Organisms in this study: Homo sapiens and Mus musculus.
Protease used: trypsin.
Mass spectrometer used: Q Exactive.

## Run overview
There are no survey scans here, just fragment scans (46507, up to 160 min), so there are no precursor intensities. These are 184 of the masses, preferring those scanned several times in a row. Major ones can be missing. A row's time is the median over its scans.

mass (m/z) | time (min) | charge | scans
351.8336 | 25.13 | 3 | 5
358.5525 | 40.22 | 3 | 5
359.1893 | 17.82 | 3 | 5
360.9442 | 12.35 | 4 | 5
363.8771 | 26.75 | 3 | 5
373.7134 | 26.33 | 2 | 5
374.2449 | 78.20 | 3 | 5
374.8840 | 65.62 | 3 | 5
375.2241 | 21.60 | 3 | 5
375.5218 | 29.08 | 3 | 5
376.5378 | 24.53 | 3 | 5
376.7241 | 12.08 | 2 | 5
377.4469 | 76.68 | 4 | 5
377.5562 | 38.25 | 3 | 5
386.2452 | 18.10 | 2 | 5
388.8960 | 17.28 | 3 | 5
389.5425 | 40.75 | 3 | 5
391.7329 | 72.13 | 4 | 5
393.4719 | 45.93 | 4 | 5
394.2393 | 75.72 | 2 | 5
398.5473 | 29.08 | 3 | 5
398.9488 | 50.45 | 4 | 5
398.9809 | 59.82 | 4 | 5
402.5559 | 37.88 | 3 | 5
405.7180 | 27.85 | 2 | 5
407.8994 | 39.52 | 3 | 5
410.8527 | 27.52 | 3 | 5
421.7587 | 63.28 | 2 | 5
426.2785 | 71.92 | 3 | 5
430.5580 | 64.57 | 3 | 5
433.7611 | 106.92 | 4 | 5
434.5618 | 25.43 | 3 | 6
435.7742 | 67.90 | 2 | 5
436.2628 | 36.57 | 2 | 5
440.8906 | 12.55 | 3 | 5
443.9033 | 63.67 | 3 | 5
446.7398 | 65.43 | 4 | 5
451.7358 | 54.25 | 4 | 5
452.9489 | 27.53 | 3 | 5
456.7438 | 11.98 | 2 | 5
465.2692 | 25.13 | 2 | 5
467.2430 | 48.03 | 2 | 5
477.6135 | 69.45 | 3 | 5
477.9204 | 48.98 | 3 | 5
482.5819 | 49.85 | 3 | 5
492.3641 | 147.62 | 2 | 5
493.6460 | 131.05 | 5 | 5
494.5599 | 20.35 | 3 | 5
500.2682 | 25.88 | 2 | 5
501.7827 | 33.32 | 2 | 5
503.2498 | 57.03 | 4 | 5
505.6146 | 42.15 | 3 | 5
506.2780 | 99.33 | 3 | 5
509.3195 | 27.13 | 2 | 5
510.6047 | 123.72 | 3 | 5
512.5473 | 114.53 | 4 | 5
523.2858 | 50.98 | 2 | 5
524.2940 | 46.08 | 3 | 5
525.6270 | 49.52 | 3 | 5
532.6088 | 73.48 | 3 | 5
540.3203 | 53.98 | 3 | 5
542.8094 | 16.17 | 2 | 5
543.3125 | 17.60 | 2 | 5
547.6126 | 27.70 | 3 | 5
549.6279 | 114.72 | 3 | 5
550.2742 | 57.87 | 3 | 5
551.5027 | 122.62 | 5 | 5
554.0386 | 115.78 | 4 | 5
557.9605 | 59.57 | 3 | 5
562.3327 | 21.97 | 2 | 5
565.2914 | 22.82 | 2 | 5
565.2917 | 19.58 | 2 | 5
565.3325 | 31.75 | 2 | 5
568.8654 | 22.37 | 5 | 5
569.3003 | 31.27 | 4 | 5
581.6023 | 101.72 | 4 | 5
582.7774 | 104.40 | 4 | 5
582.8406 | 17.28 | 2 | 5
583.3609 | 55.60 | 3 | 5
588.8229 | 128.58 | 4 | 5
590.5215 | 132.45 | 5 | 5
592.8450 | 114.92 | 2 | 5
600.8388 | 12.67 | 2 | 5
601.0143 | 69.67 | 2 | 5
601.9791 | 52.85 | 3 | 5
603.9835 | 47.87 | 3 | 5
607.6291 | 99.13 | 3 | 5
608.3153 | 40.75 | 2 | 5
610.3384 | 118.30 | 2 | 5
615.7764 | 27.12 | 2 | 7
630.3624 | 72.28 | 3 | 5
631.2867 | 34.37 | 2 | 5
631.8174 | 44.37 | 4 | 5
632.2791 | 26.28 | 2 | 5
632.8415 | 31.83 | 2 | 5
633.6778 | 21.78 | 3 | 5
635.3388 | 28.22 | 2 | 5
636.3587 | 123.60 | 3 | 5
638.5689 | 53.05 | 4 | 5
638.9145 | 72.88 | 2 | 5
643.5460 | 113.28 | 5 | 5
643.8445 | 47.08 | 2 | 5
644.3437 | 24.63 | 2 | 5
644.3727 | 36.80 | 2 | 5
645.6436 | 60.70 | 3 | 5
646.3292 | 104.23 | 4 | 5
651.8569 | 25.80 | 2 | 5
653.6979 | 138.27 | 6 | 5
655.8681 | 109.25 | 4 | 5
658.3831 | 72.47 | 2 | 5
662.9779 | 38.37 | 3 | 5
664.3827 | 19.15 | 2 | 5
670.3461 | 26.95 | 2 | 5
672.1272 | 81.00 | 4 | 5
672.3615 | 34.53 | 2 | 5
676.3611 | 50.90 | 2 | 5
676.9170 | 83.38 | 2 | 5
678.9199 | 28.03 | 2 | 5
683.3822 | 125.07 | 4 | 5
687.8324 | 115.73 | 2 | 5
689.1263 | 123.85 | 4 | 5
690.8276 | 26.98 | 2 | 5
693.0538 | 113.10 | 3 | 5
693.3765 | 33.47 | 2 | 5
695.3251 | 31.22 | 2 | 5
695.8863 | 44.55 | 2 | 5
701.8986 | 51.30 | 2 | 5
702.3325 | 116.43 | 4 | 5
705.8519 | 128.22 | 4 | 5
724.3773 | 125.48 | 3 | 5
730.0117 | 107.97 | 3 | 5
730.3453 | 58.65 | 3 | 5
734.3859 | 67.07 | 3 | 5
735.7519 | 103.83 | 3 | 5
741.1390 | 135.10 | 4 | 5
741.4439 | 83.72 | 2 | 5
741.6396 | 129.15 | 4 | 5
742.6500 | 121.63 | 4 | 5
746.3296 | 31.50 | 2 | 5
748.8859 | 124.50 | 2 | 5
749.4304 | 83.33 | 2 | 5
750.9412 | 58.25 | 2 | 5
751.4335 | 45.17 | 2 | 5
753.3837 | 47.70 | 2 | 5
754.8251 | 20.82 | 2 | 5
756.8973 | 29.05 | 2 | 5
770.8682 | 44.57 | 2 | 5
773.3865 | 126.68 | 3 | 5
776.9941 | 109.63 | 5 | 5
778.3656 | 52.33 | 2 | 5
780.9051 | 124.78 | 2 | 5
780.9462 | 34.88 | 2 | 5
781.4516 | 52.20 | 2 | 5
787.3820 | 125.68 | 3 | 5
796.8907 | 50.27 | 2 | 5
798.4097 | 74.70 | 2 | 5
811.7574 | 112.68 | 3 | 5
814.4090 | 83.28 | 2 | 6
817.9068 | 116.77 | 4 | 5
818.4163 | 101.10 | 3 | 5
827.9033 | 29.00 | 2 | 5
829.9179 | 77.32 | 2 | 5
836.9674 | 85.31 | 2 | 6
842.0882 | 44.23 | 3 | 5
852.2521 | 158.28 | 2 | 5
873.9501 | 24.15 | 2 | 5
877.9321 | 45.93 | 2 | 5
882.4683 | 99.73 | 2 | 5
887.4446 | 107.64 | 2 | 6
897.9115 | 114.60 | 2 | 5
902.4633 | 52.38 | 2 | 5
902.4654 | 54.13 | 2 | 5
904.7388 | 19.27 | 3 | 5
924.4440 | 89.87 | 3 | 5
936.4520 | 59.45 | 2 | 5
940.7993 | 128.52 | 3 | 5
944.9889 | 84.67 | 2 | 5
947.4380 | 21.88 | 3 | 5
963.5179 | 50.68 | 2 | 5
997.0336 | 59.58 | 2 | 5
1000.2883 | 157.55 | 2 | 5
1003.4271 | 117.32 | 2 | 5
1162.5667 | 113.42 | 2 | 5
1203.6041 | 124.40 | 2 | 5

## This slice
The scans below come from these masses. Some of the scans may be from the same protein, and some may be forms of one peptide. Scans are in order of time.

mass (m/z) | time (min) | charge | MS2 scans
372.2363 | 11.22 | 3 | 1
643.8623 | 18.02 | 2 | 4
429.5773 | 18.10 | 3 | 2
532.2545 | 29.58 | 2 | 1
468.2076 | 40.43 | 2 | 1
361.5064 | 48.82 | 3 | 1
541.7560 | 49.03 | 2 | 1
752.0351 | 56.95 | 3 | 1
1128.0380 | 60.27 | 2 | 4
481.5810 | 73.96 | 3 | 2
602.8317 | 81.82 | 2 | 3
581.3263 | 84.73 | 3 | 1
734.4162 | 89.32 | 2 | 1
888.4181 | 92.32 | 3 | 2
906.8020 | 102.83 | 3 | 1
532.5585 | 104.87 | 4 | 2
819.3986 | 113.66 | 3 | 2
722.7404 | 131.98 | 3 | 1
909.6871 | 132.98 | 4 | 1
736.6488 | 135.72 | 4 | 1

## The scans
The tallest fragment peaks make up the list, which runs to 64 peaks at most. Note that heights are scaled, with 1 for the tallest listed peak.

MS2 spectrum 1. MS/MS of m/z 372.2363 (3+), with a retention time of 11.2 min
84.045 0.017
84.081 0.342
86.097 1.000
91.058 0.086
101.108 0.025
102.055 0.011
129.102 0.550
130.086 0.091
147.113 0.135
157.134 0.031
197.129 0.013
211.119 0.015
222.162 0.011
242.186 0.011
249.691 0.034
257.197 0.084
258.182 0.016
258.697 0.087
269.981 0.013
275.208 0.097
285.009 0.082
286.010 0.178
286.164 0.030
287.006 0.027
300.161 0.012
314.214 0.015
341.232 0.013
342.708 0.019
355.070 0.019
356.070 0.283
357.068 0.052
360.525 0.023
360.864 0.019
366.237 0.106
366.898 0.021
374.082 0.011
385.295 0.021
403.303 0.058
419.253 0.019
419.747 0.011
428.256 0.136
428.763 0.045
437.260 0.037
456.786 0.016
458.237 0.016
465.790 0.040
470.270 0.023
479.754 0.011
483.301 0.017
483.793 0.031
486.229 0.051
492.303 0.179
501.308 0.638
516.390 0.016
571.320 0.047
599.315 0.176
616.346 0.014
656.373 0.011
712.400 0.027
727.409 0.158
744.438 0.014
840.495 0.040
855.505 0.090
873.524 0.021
Explained peaks: 84.045 immonium E-18 | 84.081 immonium K-17 | 86.097 immonium L/I | 101.108 immonium K | 102.055 immonium E | 129.102 y(1)-18 | 130.086 y(1)-17 | 147.113 y(1) | 157.134 a(2) | 242.186 internal IK | 257.197 y(2)-18 | 258.182 y(2)-17 | 258.697 y(4)^2+ | 275.208 y(2) | 300.161 b(5)^2+ | 314.214 y(5)-18^2+ | 341.232 b(3) | 366.237 prec-18^3+ | 385.295 y(3)-18 | 403.303 y(3) | 456.786 y(7)-18^2+ | 465.790 y(7)^2+ | 470.270 b(4) | 486.229 internal AREE | 492.303 y(8)-18^2+ | 501.308 y(8)^2+ | 516.390 y(4) | 571.320 a(5) | 599.315 b(5) | 712.400 b(6) | 840.495 b(7)
Potential peptides:
#1 IAREEIKKK: 99%

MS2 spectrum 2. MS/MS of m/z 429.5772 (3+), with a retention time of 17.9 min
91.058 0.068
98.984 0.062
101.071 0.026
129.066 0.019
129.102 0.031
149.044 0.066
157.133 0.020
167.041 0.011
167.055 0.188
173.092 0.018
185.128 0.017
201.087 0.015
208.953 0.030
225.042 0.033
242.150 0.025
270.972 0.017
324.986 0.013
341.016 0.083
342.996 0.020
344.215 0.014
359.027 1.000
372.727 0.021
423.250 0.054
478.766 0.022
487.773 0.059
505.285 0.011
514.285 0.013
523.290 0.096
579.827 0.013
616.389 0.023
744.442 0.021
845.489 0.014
Explained peaks: 101.071 a(2) | 129.066 b(2) | 242.150 b(3) | 344.215 y(7)^2+ | 372.727 y(8)^2+ | 423.250 y(9)^2+ | 478.766 y(10)-18^2+ | 487.773 y(10)^2+ | 514.285 y(11)-18^2+ | 523.290 y(11)^2+ | 579.827 y(12)^2+ | 616.389 y(6) | 744.442 y(8) | 845.489 y(9)
Potential peptides:
#1 GALAETGAGAKKGR: 99%

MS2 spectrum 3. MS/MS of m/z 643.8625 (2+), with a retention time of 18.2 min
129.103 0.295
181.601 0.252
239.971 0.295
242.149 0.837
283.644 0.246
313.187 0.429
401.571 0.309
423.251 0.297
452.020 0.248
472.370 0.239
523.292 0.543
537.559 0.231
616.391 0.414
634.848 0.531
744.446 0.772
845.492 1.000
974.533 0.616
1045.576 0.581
The same neutral mass as scan 2, at another charge and at about the same time. Shared peaks include that scan's b(3), y(6), y(8), y(9), y(9)^2+ and y(11)^2+.
Explained peaks: 242.149 b(3) | 313.187 b(4) | 423.251 y(9)^2+ | 523.292 y(11)^2+ | 616.391 y(6) | 634.848 prec-18^2+ | 744.446 y(8) | 845.492 y(9) | 974.533 y(10) | 1045.576 y(11)
Potential peptides:
#1 GALAETGAGAKKGR: 90%

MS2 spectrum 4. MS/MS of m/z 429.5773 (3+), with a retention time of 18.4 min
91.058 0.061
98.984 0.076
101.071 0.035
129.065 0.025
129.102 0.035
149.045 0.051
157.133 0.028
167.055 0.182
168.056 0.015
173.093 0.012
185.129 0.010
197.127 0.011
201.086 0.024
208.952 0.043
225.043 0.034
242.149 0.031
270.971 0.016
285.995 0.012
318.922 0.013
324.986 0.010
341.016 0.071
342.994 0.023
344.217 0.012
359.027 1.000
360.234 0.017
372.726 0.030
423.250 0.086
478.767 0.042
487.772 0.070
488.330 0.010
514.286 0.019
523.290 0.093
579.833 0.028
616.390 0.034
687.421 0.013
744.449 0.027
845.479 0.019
Same precursor as scan 2. Shared peaks include that scan's y(6), y(7)^2+, y(8), y(8)^2+, y(9)^2+, y(10)^2+, y(11)^2+ and y(12)^2+.
Explained peaks: 101.071 a(2) | 129.065 b(2) | 242.149 b(3) | 344.217 y(7)^2+ | 360.234 y(3) | 372.726 y(8)^2+ | 423.250 y(9)^2+ | 478.767 y(10)-18^2+ | 487.772 y(10)^2+ | 488.330 y(4) | 514.286 y(11)-18^2+ | 523.290 y(11)^2+ | 579.833 y(12)^2+ | 616.390 y(6) | 687.421 y(7) | 744.449 y(8)
Potential peptides:
#1 GALAETGAGAKKGR: 99%

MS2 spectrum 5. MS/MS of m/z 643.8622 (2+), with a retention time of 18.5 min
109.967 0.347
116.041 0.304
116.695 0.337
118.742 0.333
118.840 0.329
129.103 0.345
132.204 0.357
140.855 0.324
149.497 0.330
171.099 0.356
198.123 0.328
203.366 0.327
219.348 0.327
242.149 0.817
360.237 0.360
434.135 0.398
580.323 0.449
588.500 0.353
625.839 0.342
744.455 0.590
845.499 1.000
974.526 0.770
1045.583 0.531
Same neutral mass as scan 2, at another charge. Recurring here: scan 2's b(3), y(8) and y(9).
Explained peaks: 242.149 b(3) | 360.237 y(3) | 744.455 y(8) | 845.499 y(9) | 974.526 y(10) | 1045.583 y(11)
Potential peptides:
#1 GALAETGAGAKKGR: 90%

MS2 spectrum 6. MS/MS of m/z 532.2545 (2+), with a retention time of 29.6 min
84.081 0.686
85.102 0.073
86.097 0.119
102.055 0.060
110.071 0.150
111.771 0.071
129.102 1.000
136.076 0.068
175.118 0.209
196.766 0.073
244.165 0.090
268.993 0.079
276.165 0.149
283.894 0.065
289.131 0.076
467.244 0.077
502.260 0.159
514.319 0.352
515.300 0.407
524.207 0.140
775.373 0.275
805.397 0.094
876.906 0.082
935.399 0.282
Explained peaks: 84.081 immonium K-17 | 86.097 immonium L/I | 102.055 immonium E | 175.118 y(1) | 276.165 y(2) | 289.131 b(2) | 502.260 y(4) | 775.373 y(6) | 935.399 y(7)
Potential peptides:
#1 KC[+57.0215]C[+57.0215]IPETR: 99%

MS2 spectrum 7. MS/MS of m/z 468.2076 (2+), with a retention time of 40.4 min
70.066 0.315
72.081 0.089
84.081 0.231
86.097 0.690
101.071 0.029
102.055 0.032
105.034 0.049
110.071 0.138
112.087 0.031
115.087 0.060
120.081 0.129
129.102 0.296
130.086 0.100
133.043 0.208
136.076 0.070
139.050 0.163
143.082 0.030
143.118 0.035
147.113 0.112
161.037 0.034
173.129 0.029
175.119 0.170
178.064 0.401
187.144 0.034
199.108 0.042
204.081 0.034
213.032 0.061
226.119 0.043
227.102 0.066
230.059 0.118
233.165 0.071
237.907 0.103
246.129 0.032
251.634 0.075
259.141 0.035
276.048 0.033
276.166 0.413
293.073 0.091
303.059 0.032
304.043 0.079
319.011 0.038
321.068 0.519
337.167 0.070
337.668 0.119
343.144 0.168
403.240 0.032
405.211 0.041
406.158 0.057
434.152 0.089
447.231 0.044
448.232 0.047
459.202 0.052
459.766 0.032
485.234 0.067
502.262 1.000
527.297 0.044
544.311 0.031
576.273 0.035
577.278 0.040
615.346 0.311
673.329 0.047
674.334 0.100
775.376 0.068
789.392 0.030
Relative to scan 6, this peptide measures about 128.09 Da lighter. Shared peaks include that scan's y(1), y(2), y(4) and y(6).
Explained peaks: 70.066 immonium P | 86.097 immonium L/I | 102.055 immonium E | 112.087 immonium R-17 | 133.043 a(1) | 175.119 y(1) | 199.108 internal PE-28 | 227.102 internal PE | 251.634 y(4)^2+ | 259.141 y(2)-17 | 276.166 y(2) | 293.073 a(2) | 303.059 b(2)-18 | 321.068 b(2) | 405.211 y(3) | 406.158 a(3) | 434.152 b(3) | 459.202 prec-18^2+ | 485.234 y(4)-17 | 502.262 y(4) | 615.346 y(5) | 775.376 y(6)
Potential peptides:
#1 C[+57.0215]C[+57.0215]IPETR: 99%

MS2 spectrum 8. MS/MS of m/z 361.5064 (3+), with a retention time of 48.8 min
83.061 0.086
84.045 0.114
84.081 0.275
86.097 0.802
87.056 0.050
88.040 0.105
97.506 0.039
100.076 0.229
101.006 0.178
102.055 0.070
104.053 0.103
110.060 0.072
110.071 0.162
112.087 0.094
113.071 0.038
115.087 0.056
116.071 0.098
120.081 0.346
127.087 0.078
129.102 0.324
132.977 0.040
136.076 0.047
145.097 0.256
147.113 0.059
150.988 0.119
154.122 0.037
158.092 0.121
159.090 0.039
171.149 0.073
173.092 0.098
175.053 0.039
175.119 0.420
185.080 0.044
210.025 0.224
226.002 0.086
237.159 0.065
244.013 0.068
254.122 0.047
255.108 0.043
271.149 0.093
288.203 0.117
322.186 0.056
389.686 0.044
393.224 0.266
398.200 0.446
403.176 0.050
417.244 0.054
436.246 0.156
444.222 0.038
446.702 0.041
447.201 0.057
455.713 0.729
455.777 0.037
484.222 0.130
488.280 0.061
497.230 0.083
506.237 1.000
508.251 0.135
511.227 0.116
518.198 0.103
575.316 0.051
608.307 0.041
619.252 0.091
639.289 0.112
Explained peaks: 88.040 immonium D | 104.053 immonium M | 112.087 immonium R-17 | 120.081 immonium F | 145.097 a(2) | 158.092 y(1)-17 | 173.092 b(2) | 175.119 y(1) | 322.186 y(2) | 389.686 y(6)-17^2+ | 393.224 y(3) | 398.200 y(6)^2+ | 403.176 internal DRM | 444.222 b(4) | 447.201 y(7)-17^2+ | 455.713 y(7)^2+ | 497.230 y(8)-18^2+ | 506.237 y(8)^2+ | 508.251 y(4) | 639.289 y(5)
Potential peptides:
#1 ATDRMDAFR: 99%

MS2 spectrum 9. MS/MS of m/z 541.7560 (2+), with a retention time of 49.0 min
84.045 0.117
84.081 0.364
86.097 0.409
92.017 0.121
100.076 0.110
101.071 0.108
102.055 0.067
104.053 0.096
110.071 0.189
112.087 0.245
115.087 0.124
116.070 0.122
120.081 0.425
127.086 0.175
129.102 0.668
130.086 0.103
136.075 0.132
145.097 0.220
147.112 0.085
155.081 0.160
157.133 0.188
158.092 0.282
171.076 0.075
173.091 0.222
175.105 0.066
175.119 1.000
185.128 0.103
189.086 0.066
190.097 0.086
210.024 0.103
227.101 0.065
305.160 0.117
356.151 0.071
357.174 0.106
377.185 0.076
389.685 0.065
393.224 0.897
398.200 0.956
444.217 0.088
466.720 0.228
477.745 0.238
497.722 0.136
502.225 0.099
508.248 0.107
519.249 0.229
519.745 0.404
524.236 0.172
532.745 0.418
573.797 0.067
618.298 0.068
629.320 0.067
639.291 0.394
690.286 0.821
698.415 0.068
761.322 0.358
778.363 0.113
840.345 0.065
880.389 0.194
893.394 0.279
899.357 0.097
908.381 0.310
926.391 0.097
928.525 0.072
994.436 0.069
Same neutral mass as scan 8, in a different charge state and at about the same time. The peaks in common include that scan's b(2), b(4), y(1), y(3), y(4), y(5) and y(6)^2+.
Explained peaks: 104.053 immonium M | 112.087 immonium R-17 | 120.081 immonium F | 145.097 a(2) | 155.081 b(2)-18 | 158.092 y(1)-17 | 173.091 b(2) | 175.119 y(1) | 305.160 y(2)-17 | 389.685 y(6)-17^2+ | 393.224 y(3) | 398.200 y(6)^2+ | 444.217 b(4) | 497.722 y(8)-17^2+ | 508.248 y(4) | 532.745 prec-18^2+ | 639.291 y(5) | 690.286 b(6) | 761.322 b(7) | 778.363 y(6)-17 | 893.394 y(7)-17 | 908.381 b(8) | 994.436 y(8)-17
Potential peptides:
#1 ATDRMDAFR: 99%

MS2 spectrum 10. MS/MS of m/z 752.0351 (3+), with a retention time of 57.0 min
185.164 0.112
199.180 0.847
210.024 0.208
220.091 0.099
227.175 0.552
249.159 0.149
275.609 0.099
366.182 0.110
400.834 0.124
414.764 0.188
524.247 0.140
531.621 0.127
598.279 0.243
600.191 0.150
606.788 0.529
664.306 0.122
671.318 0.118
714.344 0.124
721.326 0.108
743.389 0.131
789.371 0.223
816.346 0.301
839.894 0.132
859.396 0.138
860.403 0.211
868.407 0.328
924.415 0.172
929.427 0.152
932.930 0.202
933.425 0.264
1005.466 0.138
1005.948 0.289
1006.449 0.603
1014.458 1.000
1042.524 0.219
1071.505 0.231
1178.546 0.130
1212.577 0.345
Explained peaks: 199.180 a(2) | 220.091 y(2) | 227.175 b(2) | 598.279 y(11)-17^2+ | 606.788 y(11)^2+ | 664.306 y(12)^2+ | 789.371 y(14)^2+ | 839.894 y(15)^2+ | 859.396 y(16)-18^2+ | 868.407 y(16)^2+ | 924.415 y(17)-17^2+ | 932.930 y(17)^2+ | 933.425 y(17)^2+ isotope | 1005.466 y(18)-18^2+ | 1005.948 y(18)-17^2+ | 1006.449 y(18)-17^2+ isotope | 1014.458 y(18)^2+ | 1042.524 b(9) | 1212.577 y(11)
Potential peptides:
#1 ILYEGTHLDPERKHNGSSSN: 90%

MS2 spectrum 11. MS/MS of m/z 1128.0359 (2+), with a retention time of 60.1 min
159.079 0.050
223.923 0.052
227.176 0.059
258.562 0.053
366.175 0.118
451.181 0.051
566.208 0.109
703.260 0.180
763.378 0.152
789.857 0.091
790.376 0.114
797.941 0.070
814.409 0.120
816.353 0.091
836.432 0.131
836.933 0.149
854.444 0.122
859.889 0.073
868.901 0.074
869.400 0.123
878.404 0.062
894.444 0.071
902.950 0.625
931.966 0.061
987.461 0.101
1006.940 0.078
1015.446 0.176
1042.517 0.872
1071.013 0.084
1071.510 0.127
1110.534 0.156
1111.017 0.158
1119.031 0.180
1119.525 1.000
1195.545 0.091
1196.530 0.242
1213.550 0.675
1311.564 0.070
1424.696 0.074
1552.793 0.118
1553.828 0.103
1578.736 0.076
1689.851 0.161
Against scan 10, this peptide measures about 0.97 Da heavier. Recurring here: scan 10's b(2) and b(9). Moved by the same mass, divided by the ion's charge: scan 10's y(11) to 1213.550, y(14)^2+ to 789.857, y(16)^2+ to 868.901.
Explained peaks: 227.176 b(2) | 366.175 internal HLD | 451.181 y(5) | 566.208 y(6) | 703.260 y(7) | 789.857 y(14)^2+ | 814.409 b(7) | 836.432 b(14)-18^2+ | 836.933 b(14)-17^2+ | 859.889 y(16)-18^2+ | 868.901 y(16)^2+ | 869.400 y(16)^2+ isotope | 894.444 b(15)-17^2+ | 902.950 b(15)^2+ | 987.461 y(9) | 1042.517 b(9) | 1071.510 y(19)^2+ | 1119.031 prec-18^2+ | 1119.525 prec-17^2+ | 1195.545 y(11)-18 | 1196.530 y(11)-17 | 1213.550 y(11) | 1311.564 y(12)-17 | 1424.696 b(12) | 1552.793 b(13) | 1578.736 y(14) | 1689.851 b(14)
Potential peptides:
#1 ILYEGTHLDPERKHN[+0.9840]GSSSN: 99%

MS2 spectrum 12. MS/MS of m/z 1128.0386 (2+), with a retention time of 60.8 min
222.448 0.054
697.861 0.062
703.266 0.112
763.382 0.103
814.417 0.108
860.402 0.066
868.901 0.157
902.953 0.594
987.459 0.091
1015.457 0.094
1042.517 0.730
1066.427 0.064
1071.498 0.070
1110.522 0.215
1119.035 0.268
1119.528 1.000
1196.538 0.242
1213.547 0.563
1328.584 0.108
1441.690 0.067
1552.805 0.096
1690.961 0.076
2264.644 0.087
The same precursor as scan 11. Recurring here: that scan's b(9), b(13), b(15)^2+, y(7), y(9), y(11), y(16)^2+ and y(19)^2+.
Explained peaks: 703.266 y(7) | 763.382 internal PERKHN[+0.9840] | 814.417 b(7) | 868.901 y(16)^2+ | 902.953 b(15)^2+ | 987.459 y(9) | 1042.517 b(9) | 1071.498 y(19)^2+ | 1119.035 prec-18^2+ | 1119.528 prec-17^2+ | 1196.538 y(11)-17 | 1213.547 y(11) | 1328.584 y(12) | 1552.805 b(13)
Potential peptides:
#1 ILYEGTHLDPERKHN[+0.9840]GSSSN: 85%

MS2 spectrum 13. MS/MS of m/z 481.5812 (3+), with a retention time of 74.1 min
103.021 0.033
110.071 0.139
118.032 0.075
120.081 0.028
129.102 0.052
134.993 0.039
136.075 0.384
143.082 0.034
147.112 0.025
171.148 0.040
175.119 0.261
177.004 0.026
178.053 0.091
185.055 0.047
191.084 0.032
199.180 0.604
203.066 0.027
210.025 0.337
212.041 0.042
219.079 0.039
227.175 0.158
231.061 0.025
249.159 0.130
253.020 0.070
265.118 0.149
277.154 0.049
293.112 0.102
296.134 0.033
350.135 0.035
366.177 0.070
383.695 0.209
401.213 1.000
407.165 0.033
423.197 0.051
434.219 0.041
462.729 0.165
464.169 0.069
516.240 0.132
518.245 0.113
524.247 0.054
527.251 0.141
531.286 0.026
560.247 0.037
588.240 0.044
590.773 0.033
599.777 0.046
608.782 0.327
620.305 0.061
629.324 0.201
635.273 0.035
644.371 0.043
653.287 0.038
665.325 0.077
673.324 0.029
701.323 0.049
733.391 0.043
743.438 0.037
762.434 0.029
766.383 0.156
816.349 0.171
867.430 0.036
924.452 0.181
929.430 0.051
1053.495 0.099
Compared with scan 10, the neutral mass is about 811.36 Da lighter. Recurring here: scan 10's b(2). Shifted by that mass, divided by the ion's charge: that scan's y(11) to 401.213 (y(3) here), y(14)^2+ to 383.695 (y(6)^2+ here), y(15)^2+ to 434.219 (y(7)^2+ here), y(16)^2+ to 462.729 (y(8)^2+ here), y(17)^2+ to 527.251 (y(9)^2+ here).
Explained peaks: 110.071 immonium H | 136.075 immonium Y | 175.119 y(1) | 199.180 a(2) | 227.175 b(2) | 249.159 internal LY-28 | 265.118 internal YE-28 | 277.154 internal LY | 293.112 internal YE | 296.134 internal GTH | 350.135 internal YEG | 366.177 internal HLD | 383.695 y(6)^2+ | 401.213 y(3) | 434.219 y(7)^2+ | 462.729 y(8)^2+ | 516.240 y(4) | 518.245 y(9)-18^2+ | 527.251 y(9)^2+ | 599.777 y(10)-18^2+ | 608.782 y(10)^2+ | 629.324 y(5) | 665.325 y(11)^2+ | 766.383 y(6) | 867.430 y(7) | 924.452 y(8) | 1053.495 y(9)
Potential peptides:
#1 ILYEGTHLDPER: 99%

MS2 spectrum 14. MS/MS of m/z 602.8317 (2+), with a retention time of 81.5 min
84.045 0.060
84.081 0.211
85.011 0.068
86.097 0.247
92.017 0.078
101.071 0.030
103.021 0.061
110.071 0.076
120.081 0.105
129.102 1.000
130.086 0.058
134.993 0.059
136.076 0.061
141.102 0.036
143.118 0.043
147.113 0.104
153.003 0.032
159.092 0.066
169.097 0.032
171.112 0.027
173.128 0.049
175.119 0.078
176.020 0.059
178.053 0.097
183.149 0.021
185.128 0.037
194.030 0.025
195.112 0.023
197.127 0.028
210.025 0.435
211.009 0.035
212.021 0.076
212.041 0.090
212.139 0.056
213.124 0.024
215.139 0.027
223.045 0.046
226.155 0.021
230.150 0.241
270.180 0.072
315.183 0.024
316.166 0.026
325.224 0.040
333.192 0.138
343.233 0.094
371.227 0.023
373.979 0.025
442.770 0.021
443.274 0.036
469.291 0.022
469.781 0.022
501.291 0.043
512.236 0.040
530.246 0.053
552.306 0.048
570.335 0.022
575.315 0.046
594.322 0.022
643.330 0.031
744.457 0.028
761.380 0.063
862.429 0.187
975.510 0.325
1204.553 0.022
Explained peaks: 84.045 immonium E-18 | 84.081 immonium K-17 | 86.097 immonium L/I | 129.102 y(1)-18 | 130.086 y(1)-17 | 147.113 y(1) | 159.092 immonium W | 212.139 b(2)-18 | 213.124 b(2)-17 | 230.150 b(2) | 315.183 y(2)-18 | 316.166 y(2)-17 | 325.224 b(3)-18 | 333.192 y(2) | 343.233 b(3) | 552.306 y(9)^2+ | 575.315 y(4) | 594.322 prec-17^2+ | 761.380 y(6) | 862.429 y(7) | 975.510 y(8)
Potential peptides:
#1 TKLTADELWK: 99%

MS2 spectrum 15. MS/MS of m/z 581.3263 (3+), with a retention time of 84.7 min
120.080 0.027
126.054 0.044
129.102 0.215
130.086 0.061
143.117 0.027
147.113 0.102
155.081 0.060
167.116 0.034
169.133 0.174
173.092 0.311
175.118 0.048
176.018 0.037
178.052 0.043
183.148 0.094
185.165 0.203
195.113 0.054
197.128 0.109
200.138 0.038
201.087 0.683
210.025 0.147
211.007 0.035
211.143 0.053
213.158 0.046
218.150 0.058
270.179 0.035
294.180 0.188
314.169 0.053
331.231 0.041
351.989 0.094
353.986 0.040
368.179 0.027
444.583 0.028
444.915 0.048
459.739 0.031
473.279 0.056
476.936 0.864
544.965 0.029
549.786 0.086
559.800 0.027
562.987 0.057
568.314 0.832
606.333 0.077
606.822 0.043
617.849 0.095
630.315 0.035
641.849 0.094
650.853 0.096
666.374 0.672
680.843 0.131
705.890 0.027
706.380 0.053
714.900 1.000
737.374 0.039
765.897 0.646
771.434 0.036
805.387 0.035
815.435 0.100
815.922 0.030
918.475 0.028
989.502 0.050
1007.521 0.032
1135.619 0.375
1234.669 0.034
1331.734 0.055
Explained peaks: 129.102 y(1)-18 | 130.086 y(1)-17 | 147.113 y(1) | 155.081 internal PG | 167.116 internal PP-28 | 169.133 internal PV-28 | 173.092 a(2) | 183.148 internal LP-28 | 195.113 internal PP | 197.128 internal PV | 200.138 y(2)-18 | 201.087 b(2) | 211.143 internal LP | 218.150 y(2) | 294.180 internal PPV | 314.169 b(3) | 331.231 y(3) | 476.936 y(15)^3+ | 559.800 y(12)-17^2+ | 568.314 y(12)^2+ | 617.849 y(13)^2+ | 641.849 b(14)^2+ | 666.374 y(14)^2+ | 705.890 y(15)-18^2+ | 714.900 y(15)^2+ | 771.434 y(16)^2+ | 1135.619 y(12) | 1331.734 y(14)
Potential peptides:
#1 AELPPVPGGPRGPGELAK: 99%

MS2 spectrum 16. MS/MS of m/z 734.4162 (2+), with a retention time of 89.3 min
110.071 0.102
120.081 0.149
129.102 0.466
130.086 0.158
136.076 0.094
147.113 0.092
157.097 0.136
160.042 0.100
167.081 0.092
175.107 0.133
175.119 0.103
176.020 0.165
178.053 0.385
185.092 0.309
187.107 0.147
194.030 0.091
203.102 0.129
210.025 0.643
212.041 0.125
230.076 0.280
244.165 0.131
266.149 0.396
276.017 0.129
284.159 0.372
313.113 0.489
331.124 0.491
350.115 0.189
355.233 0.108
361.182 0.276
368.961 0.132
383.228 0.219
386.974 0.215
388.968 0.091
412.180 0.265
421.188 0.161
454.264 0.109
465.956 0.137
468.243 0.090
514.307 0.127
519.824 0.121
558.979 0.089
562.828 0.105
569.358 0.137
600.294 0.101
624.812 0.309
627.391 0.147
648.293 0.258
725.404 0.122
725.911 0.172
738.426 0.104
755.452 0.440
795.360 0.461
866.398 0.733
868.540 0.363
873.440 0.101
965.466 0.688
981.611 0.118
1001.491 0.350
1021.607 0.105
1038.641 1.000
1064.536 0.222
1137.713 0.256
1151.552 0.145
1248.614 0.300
Explained peaks: 129.102 y(1)-18 | 130.086 y(1)-17 | 147.113 y(1) | 230.076 b(2) | 244.165 y(2) | 313.113 b(3)-18 | 331.124 b(3) | 355.233 internal LIQ | 412.180 b(4)-18 | 514.307 y(4) | 519.824 y(9)^2+ | 569.358 y(10)^2+ | 600.294 b(6) | 627.391 y(5) | 725.404 prec-18^2+ | 725.911 prec-18^2+ isotope | 738.426 y(6)-17 | 755.452 y(6) | 868.540 y(7) | 981.611 y(8) | 1021.607 y(9)-17 | 1038.641 y(9) | 1137.713 y(10)
Potential peptides:
#1 N[+0.9840]NTVGLIQLNRPK: 70%
#2 NN[+0.9840]TVGLIQLNRPK: 30%
The peaks do not settle the modification site.

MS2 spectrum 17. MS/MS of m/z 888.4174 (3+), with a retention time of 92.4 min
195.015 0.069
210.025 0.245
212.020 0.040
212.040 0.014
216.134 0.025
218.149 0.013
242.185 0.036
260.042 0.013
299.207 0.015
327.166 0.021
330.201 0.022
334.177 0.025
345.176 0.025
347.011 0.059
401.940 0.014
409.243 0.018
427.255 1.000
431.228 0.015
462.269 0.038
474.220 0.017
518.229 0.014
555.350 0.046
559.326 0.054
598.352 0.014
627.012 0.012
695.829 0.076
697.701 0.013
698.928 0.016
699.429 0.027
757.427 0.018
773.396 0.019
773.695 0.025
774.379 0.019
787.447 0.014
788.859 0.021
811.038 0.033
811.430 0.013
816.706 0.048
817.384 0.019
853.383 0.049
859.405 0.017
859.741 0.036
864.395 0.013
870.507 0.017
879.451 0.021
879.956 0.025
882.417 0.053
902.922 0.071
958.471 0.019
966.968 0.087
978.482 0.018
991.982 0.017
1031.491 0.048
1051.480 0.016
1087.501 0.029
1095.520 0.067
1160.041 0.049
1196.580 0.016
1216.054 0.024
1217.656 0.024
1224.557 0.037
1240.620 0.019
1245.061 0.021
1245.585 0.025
Explained peaks: 216.134 b(2) | 327.166 b(3)-18 | 345.176 b(3) | 474.220 b(4) | 695.829 y(10)^2+ | 773.695 y(18)^3+ | 788.859 y(12)^2+ | 816.706 y(19)^3+ | 853.383 y(13)^2+ | 859.405 b(7) | 882.417 prec-18^3+ | 902.922 y(14)^2+ | 958.471 b(8) | 966.968 y(15)^2+ | 1031.491 y(16)^2+ | 1095.520 y(17)^2+ | 1160.041 y(18)^2+ | 1216.054 y(19)-17^2+ | 1224.557 y(19)^2+ | 1245.061 b(20)^2+
Potential peptides:
#1 SKEEQEKVEADMIQQREEWDR: 99%

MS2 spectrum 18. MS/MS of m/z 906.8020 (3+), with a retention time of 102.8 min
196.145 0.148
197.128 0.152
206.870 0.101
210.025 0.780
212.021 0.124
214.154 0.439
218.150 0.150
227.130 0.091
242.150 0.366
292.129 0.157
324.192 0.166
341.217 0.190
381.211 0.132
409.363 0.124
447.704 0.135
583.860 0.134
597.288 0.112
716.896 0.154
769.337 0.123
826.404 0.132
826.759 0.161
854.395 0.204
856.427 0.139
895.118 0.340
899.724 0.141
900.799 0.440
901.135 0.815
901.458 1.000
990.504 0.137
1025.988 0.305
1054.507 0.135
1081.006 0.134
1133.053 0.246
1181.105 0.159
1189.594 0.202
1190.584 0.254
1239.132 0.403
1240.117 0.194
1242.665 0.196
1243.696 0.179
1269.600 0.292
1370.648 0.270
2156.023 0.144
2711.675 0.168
Explained peaks: 214.154 a(2) | 218.150 y(2) | 242.150 b(2) | 324.192 b(3)-17 | 341.217 b(3) | 381.211 y(3) | 597.288 y(5) | 716.896 b(13)-17^2+ | 854.395 y(8) | 900.799 prec-18^3+ | 901.135 prec-17^3+ | 1054.507 y(10) | 1133.053 y(21)^2+ | 1189.594 y(22)^2+ | 1239.132 y(23)^2+ | 1269.600 y(12) | 1370.648 y(13)
Potential peptides:
#1 QIVLSKVDQSLHTNTSLDAASEYAK: 90%

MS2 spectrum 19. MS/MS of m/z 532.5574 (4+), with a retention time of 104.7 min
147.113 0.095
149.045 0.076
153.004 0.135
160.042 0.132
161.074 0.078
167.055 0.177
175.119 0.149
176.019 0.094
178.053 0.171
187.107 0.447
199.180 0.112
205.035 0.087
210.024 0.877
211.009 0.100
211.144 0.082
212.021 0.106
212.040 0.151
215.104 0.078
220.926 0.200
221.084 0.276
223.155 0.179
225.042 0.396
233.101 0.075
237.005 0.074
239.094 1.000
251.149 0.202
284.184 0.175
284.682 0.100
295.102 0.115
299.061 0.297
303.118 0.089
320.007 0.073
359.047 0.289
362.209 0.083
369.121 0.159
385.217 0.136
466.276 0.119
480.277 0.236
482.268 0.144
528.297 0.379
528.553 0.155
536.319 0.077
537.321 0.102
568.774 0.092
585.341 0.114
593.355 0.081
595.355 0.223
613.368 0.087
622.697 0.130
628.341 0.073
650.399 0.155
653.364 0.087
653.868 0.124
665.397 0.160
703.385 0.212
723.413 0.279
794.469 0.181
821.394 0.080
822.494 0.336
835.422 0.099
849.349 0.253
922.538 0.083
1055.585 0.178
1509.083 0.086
Explained peaks: 362.209 b(6)^2+ | 385.217 b(3) | 480.277 b(8)^2+ | 482.268 b(4) | 528.297 y(9)^2+ | 585.341 b(10)^2+ | 595.355 b(5) | 622.697 b(16)^3+ | 653.364 y(11)^2+ | 653.868 y(11)^2+ isotope | 665.397 b(17)^3+ | 723.413 b(6) | 822.494 b(7) | 1055.585 y(9)
Potential peptides:
#1 LRDPLQVHLPLRQIGEKD: 99%

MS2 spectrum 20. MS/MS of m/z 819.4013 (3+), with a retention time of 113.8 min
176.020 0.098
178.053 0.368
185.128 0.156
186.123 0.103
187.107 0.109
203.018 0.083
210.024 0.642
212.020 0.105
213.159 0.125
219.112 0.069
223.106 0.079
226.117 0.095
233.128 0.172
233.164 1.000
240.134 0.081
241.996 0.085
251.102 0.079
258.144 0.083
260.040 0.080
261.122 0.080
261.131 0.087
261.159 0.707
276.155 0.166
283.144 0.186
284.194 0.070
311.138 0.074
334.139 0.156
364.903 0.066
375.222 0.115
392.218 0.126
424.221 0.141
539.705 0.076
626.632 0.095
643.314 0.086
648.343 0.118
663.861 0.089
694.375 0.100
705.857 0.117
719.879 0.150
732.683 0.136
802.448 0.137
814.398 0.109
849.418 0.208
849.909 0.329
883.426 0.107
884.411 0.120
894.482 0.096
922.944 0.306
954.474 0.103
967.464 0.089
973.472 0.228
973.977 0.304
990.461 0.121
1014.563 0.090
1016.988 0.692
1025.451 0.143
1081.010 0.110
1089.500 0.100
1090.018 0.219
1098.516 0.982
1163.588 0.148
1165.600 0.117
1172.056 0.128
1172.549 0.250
Explained peaks: 219.112 internal FA | 223.106 internal YS-28 | 233.164 a(2) | 251.102 internal YS | 258.144 y(2)-18 | 261.159 b(2) | 276.155 y(2) | 283.144 internal FY-28 | 311.138 internal FY | 375.222 y(3) | 424.221 b(3) | 648.343 y(11)^2+ | 694.375 y(6) | 705.857 y(12)^2+ | 732.683 y(19)^3+ | 849.418 y(15)^2+ | 922.944 y(16)^2+ | 973.472 y(17)^2+ | 973.977 y(17)^2+ isotope | 1016.988 y(18)^2+ | 1089.500 y(19)-18^2+ | 1090.018 y(19)-17^2+ | 1098.516 y(19)^2+ | 1172.056 y(20)^2+ | 1172.549 y(20)^2+ isotope
Potential peptides:
#1 LFYSTFATDDRKEGMTAFVEK: 99%

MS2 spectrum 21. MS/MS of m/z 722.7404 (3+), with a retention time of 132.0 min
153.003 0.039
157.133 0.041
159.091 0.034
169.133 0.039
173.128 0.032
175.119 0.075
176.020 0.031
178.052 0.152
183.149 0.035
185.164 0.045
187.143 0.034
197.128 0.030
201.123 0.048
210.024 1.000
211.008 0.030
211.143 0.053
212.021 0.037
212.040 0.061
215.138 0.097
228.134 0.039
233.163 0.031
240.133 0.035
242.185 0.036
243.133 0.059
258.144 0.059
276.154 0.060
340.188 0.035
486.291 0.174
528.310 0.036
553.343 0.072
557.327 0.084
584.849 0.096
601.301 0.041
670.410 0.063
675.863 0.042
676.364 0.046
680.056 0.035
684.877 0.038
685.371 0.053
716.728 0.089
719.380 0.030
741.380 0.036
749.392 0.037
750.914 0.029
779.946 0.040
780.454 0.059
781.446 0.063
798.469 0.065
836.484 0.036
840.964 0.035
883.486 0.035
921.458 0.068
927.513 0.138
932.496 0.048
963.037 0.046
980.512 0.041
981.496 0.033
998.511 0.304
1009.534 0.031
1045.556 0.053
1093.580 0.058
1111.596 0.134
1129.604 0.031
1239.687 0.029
Explained peaks: 183.149 internal PL-28 | 211.143 internal PL | 215.138 a(2) | 242.185 internal LK | 243.133 b(2) | 258.144 y(2)-18 | 276.154 y(2) | 340.188 internal PLE | 486.291 y(4) | 528.310 y(9)^2+ | 557.327 y(5) | 584.849 y(10)^2+ | 670.410 y(6) | 675.863 b(11)-18^2+ | 676.364 b(11)-18^2+ isotope | 684.877 b(11)^2+ | 716.728 prec-18^3+ | 780.454 y(7)-18 | 781.446 y(7)-17 | 798.469 y(7) | 840.964 b(14)^2+ | 883.486 b(7) | 927.513 y(8) | 998.511 b(8) | 1093.580 b(9)-18 | 1111.596 b(9) | 1239.687 b(10)
Potential peptides:
#1 ELIERLEDLKEQLAPLEK: 99%

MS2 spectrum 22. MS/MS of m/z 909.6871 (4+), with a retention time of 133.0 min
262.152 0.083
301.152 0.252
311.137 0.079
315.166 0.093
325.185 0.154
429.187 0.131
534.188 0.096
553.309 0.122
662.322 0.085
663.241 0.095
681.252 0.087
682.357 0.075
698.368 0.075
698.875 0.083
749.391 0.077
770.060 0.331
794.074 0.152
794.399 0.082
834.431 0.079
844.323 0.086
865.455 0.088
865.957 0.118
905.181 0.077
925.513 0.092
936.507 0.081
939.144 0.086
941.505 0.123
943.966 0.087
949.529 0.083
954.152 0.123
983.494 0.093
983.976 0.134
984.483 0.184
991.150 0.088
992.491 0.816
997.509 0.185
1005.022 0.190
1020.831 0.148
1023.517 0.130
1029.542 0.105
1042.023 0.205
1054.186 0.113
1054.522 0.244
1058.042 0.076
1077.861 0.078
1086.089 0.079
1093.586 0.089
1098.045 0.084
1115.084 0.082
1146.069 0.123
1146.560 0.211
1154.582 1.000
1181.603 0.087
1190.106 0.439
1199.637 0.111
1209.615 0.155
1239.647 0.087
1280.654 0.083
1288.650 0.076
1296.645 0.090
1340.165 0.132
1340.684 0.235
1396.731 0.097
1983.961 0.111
Explained peaks: 262.152 y(2) | 301.152 internal SNV | 311.137 internal FY | 315.166 internal LSN | 325.185 internal PQV | 534.188 b(5) | 553.309 y(4) | 663.241 b(6)-18 | 681.252 b(6) | 682.357 y(5) | 770.060 y(19)^3+ | 844.323 b(7) | 905.181 prec-18^4+ | 943.966 y(15)^2+ | 983.494 y(16)-18^2+ | 983.976 y(16)-17^2+ | 984.483 y(16)-17^2+ isotope | 992.491 y(16)^2+ | 1023.517 y(8) | 1042.023 y(17)^2+ | 1146.069 y(19)-17^2+ | 1154.582 y(19)^2+ | 1181.603 y(20)-17^2+ | 1190.106 y(20)^2+ | 1209.615 y(9) | 1239.647 y(21)^2+ | 1280.654 y(10) | 1296.645 y(22)^2+ | 1340.165 y(23)^2+ | 1396.731 y(24)^2+ | 1983.961 y(16)
Potential peptides:
#1 AMDDTFYLSNVAPQVPHLNQNAWNNLEKYSR: 99%

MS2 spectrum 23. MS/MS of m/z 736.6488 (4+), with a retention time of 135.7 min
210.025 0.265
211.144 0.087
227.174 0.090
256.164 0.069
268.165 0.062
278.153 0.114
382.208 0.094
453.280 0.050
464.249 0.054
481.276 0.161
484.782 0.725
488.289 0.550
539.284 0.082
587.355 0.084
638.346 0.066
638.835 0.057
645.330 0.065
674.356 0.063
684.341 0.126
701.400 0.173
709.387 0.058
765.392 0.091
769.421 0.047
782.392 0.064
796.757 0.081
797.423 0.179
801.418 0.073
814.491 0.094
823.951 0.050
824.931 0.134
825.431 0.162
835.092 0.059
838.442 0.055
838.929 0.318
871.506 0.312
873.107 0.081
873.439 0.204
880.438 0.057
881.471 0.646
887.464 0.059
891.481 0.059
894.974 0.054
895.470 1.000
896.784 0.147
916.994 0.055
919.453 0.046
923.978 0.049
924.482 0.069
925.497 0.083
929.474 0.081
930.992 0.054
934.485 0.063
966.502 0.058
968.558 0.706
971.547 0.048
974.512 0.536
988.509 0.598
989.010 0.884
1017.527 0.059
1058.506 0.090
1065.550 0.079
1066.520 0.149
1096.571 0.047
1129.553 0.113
Explained peaks: 211.144 internal PL | 227.174 internal II | 268.165 internal PGL | 278.153 y(2) | 382.208 internal PGLN | 481.276 internal PGLNV | 484.782 y(9)^2+ | 488.289 y(4) | 587.355 y(5) | 684.341 b(6) | 701.400 y(6) | 765.392 b(14)^2+ | 797.423 b(7) | 814.491 y(7) | 838.929 b(15)^2+ | 871.506 y(8) | 895.470 b(16)^2+ | 968.558 y(9) | 988.509 b(17)^2+ | 989.010 b(17)^2+ isotope | 1017.527 y(18)^2+ | 1065.550 b(19)^2+ | 1096.571 b(10)
Potential peptides:
#1 DLNRGQIIGEGRYGFLWPGLNVPLMK: 99%

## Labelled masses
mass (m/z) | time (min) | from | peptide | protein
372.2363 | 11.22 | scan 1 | IAREEIKKK | COX20
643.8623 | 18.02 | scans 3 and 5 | GALAETGAGAKKGR | MRPS5
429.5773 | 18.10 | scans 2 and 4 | GALAETGAGAKKGR | MRPS5
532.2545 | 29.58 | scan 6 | KC[+57.0215]C[+57.0215]IPETR | NLN
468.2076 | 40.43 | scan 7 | C[+57.0215]C[+57.0215]IPETR | NLN
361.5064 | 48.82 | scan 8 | ATDRMDAFR | MRPS5
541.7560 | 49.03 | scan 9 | ATDRMDAFR | MRPS5
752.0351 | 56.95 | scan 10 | ILYEGTHLDPERKHNGSSSN | COX20
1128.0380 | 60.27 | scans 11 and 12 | ILYEGTHLDPERKHN[+0.9840]GSSSN | COX20
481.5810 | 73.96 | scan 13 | ILYEGTHLDPER | COX20
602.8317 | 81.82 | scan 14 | TKLTADELWK | MRPS5
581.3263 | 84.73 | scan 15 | AELPPVPGGPRGPGELAK | ENDOG
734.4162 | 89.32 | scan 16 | N[+0.9840]NTVGLIQLNRPK (site uncertain) | ECHS1
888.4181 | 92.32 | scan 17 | SKEEQEKVEADMIQQREEWDR | MRPS5
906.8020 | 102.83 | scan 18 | QIVLSKVDQSLHTNTSLDAASEYAK | NLN
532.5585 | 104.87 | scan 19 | LRDPLQVHLPLRQIGEKD | MCU
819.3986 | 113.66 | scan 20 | LFYSTFATDDRKEGMTAFVEK | ECHS1
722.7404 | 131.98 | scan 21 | ELIERLEDLKEQLAPLEK | MCU
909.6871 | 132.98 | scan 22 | AMDDTFYLSNVAPQVPHLNQNAWNNLEKYSR | ENDOG
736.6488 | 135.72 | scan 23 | DLNRGQIIGEGRYGFLWPGLNVPLMK | MRPS5

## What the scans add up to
- Scans 1, 10, 11, 12 and 13: 3 peptides of Cytochrome c oxidase assembly protein COX20, mitochondrial (COX20, Q5RI15). These scans cover residues 90-118 of its 118 residues.
- Scans 2, 3, 4, 5, 8, 9, 14, 17 and 23: 5 peptides of Small ribosomal subunit protein uS5m (MRPS5, P82675). These scans cover residues 91-114, 125-150, 161-181 and 261-269 of its 430 residues.
- Scans 6, 7 and 18: 3 peptides of Neurolysin, mitochondrial (NLN, Q9BYT8). These scans cover residues 254-261 and 578-602 of its 704 residues.
- Scans 15 and 22: 2 peptides of Endonuclease G, mitochondrial (ENDOG, Q14249). These scans cover residues 49-66 and 154-184 of its 297 residues.
- Scans 16 and 20: 2 peptides of Enoyl-CoA hydratase, mitochondrial (ECHS1, P30084). These scans cover residues 44-56 and 262-282 of its 290 residues.
- Scans 19 and 21: 2 peptides of Calcium uniporter protein, mitochondrial (MCU, Q8NE86). These scans cover residues 202-219 and 334-351 of its 351 residues.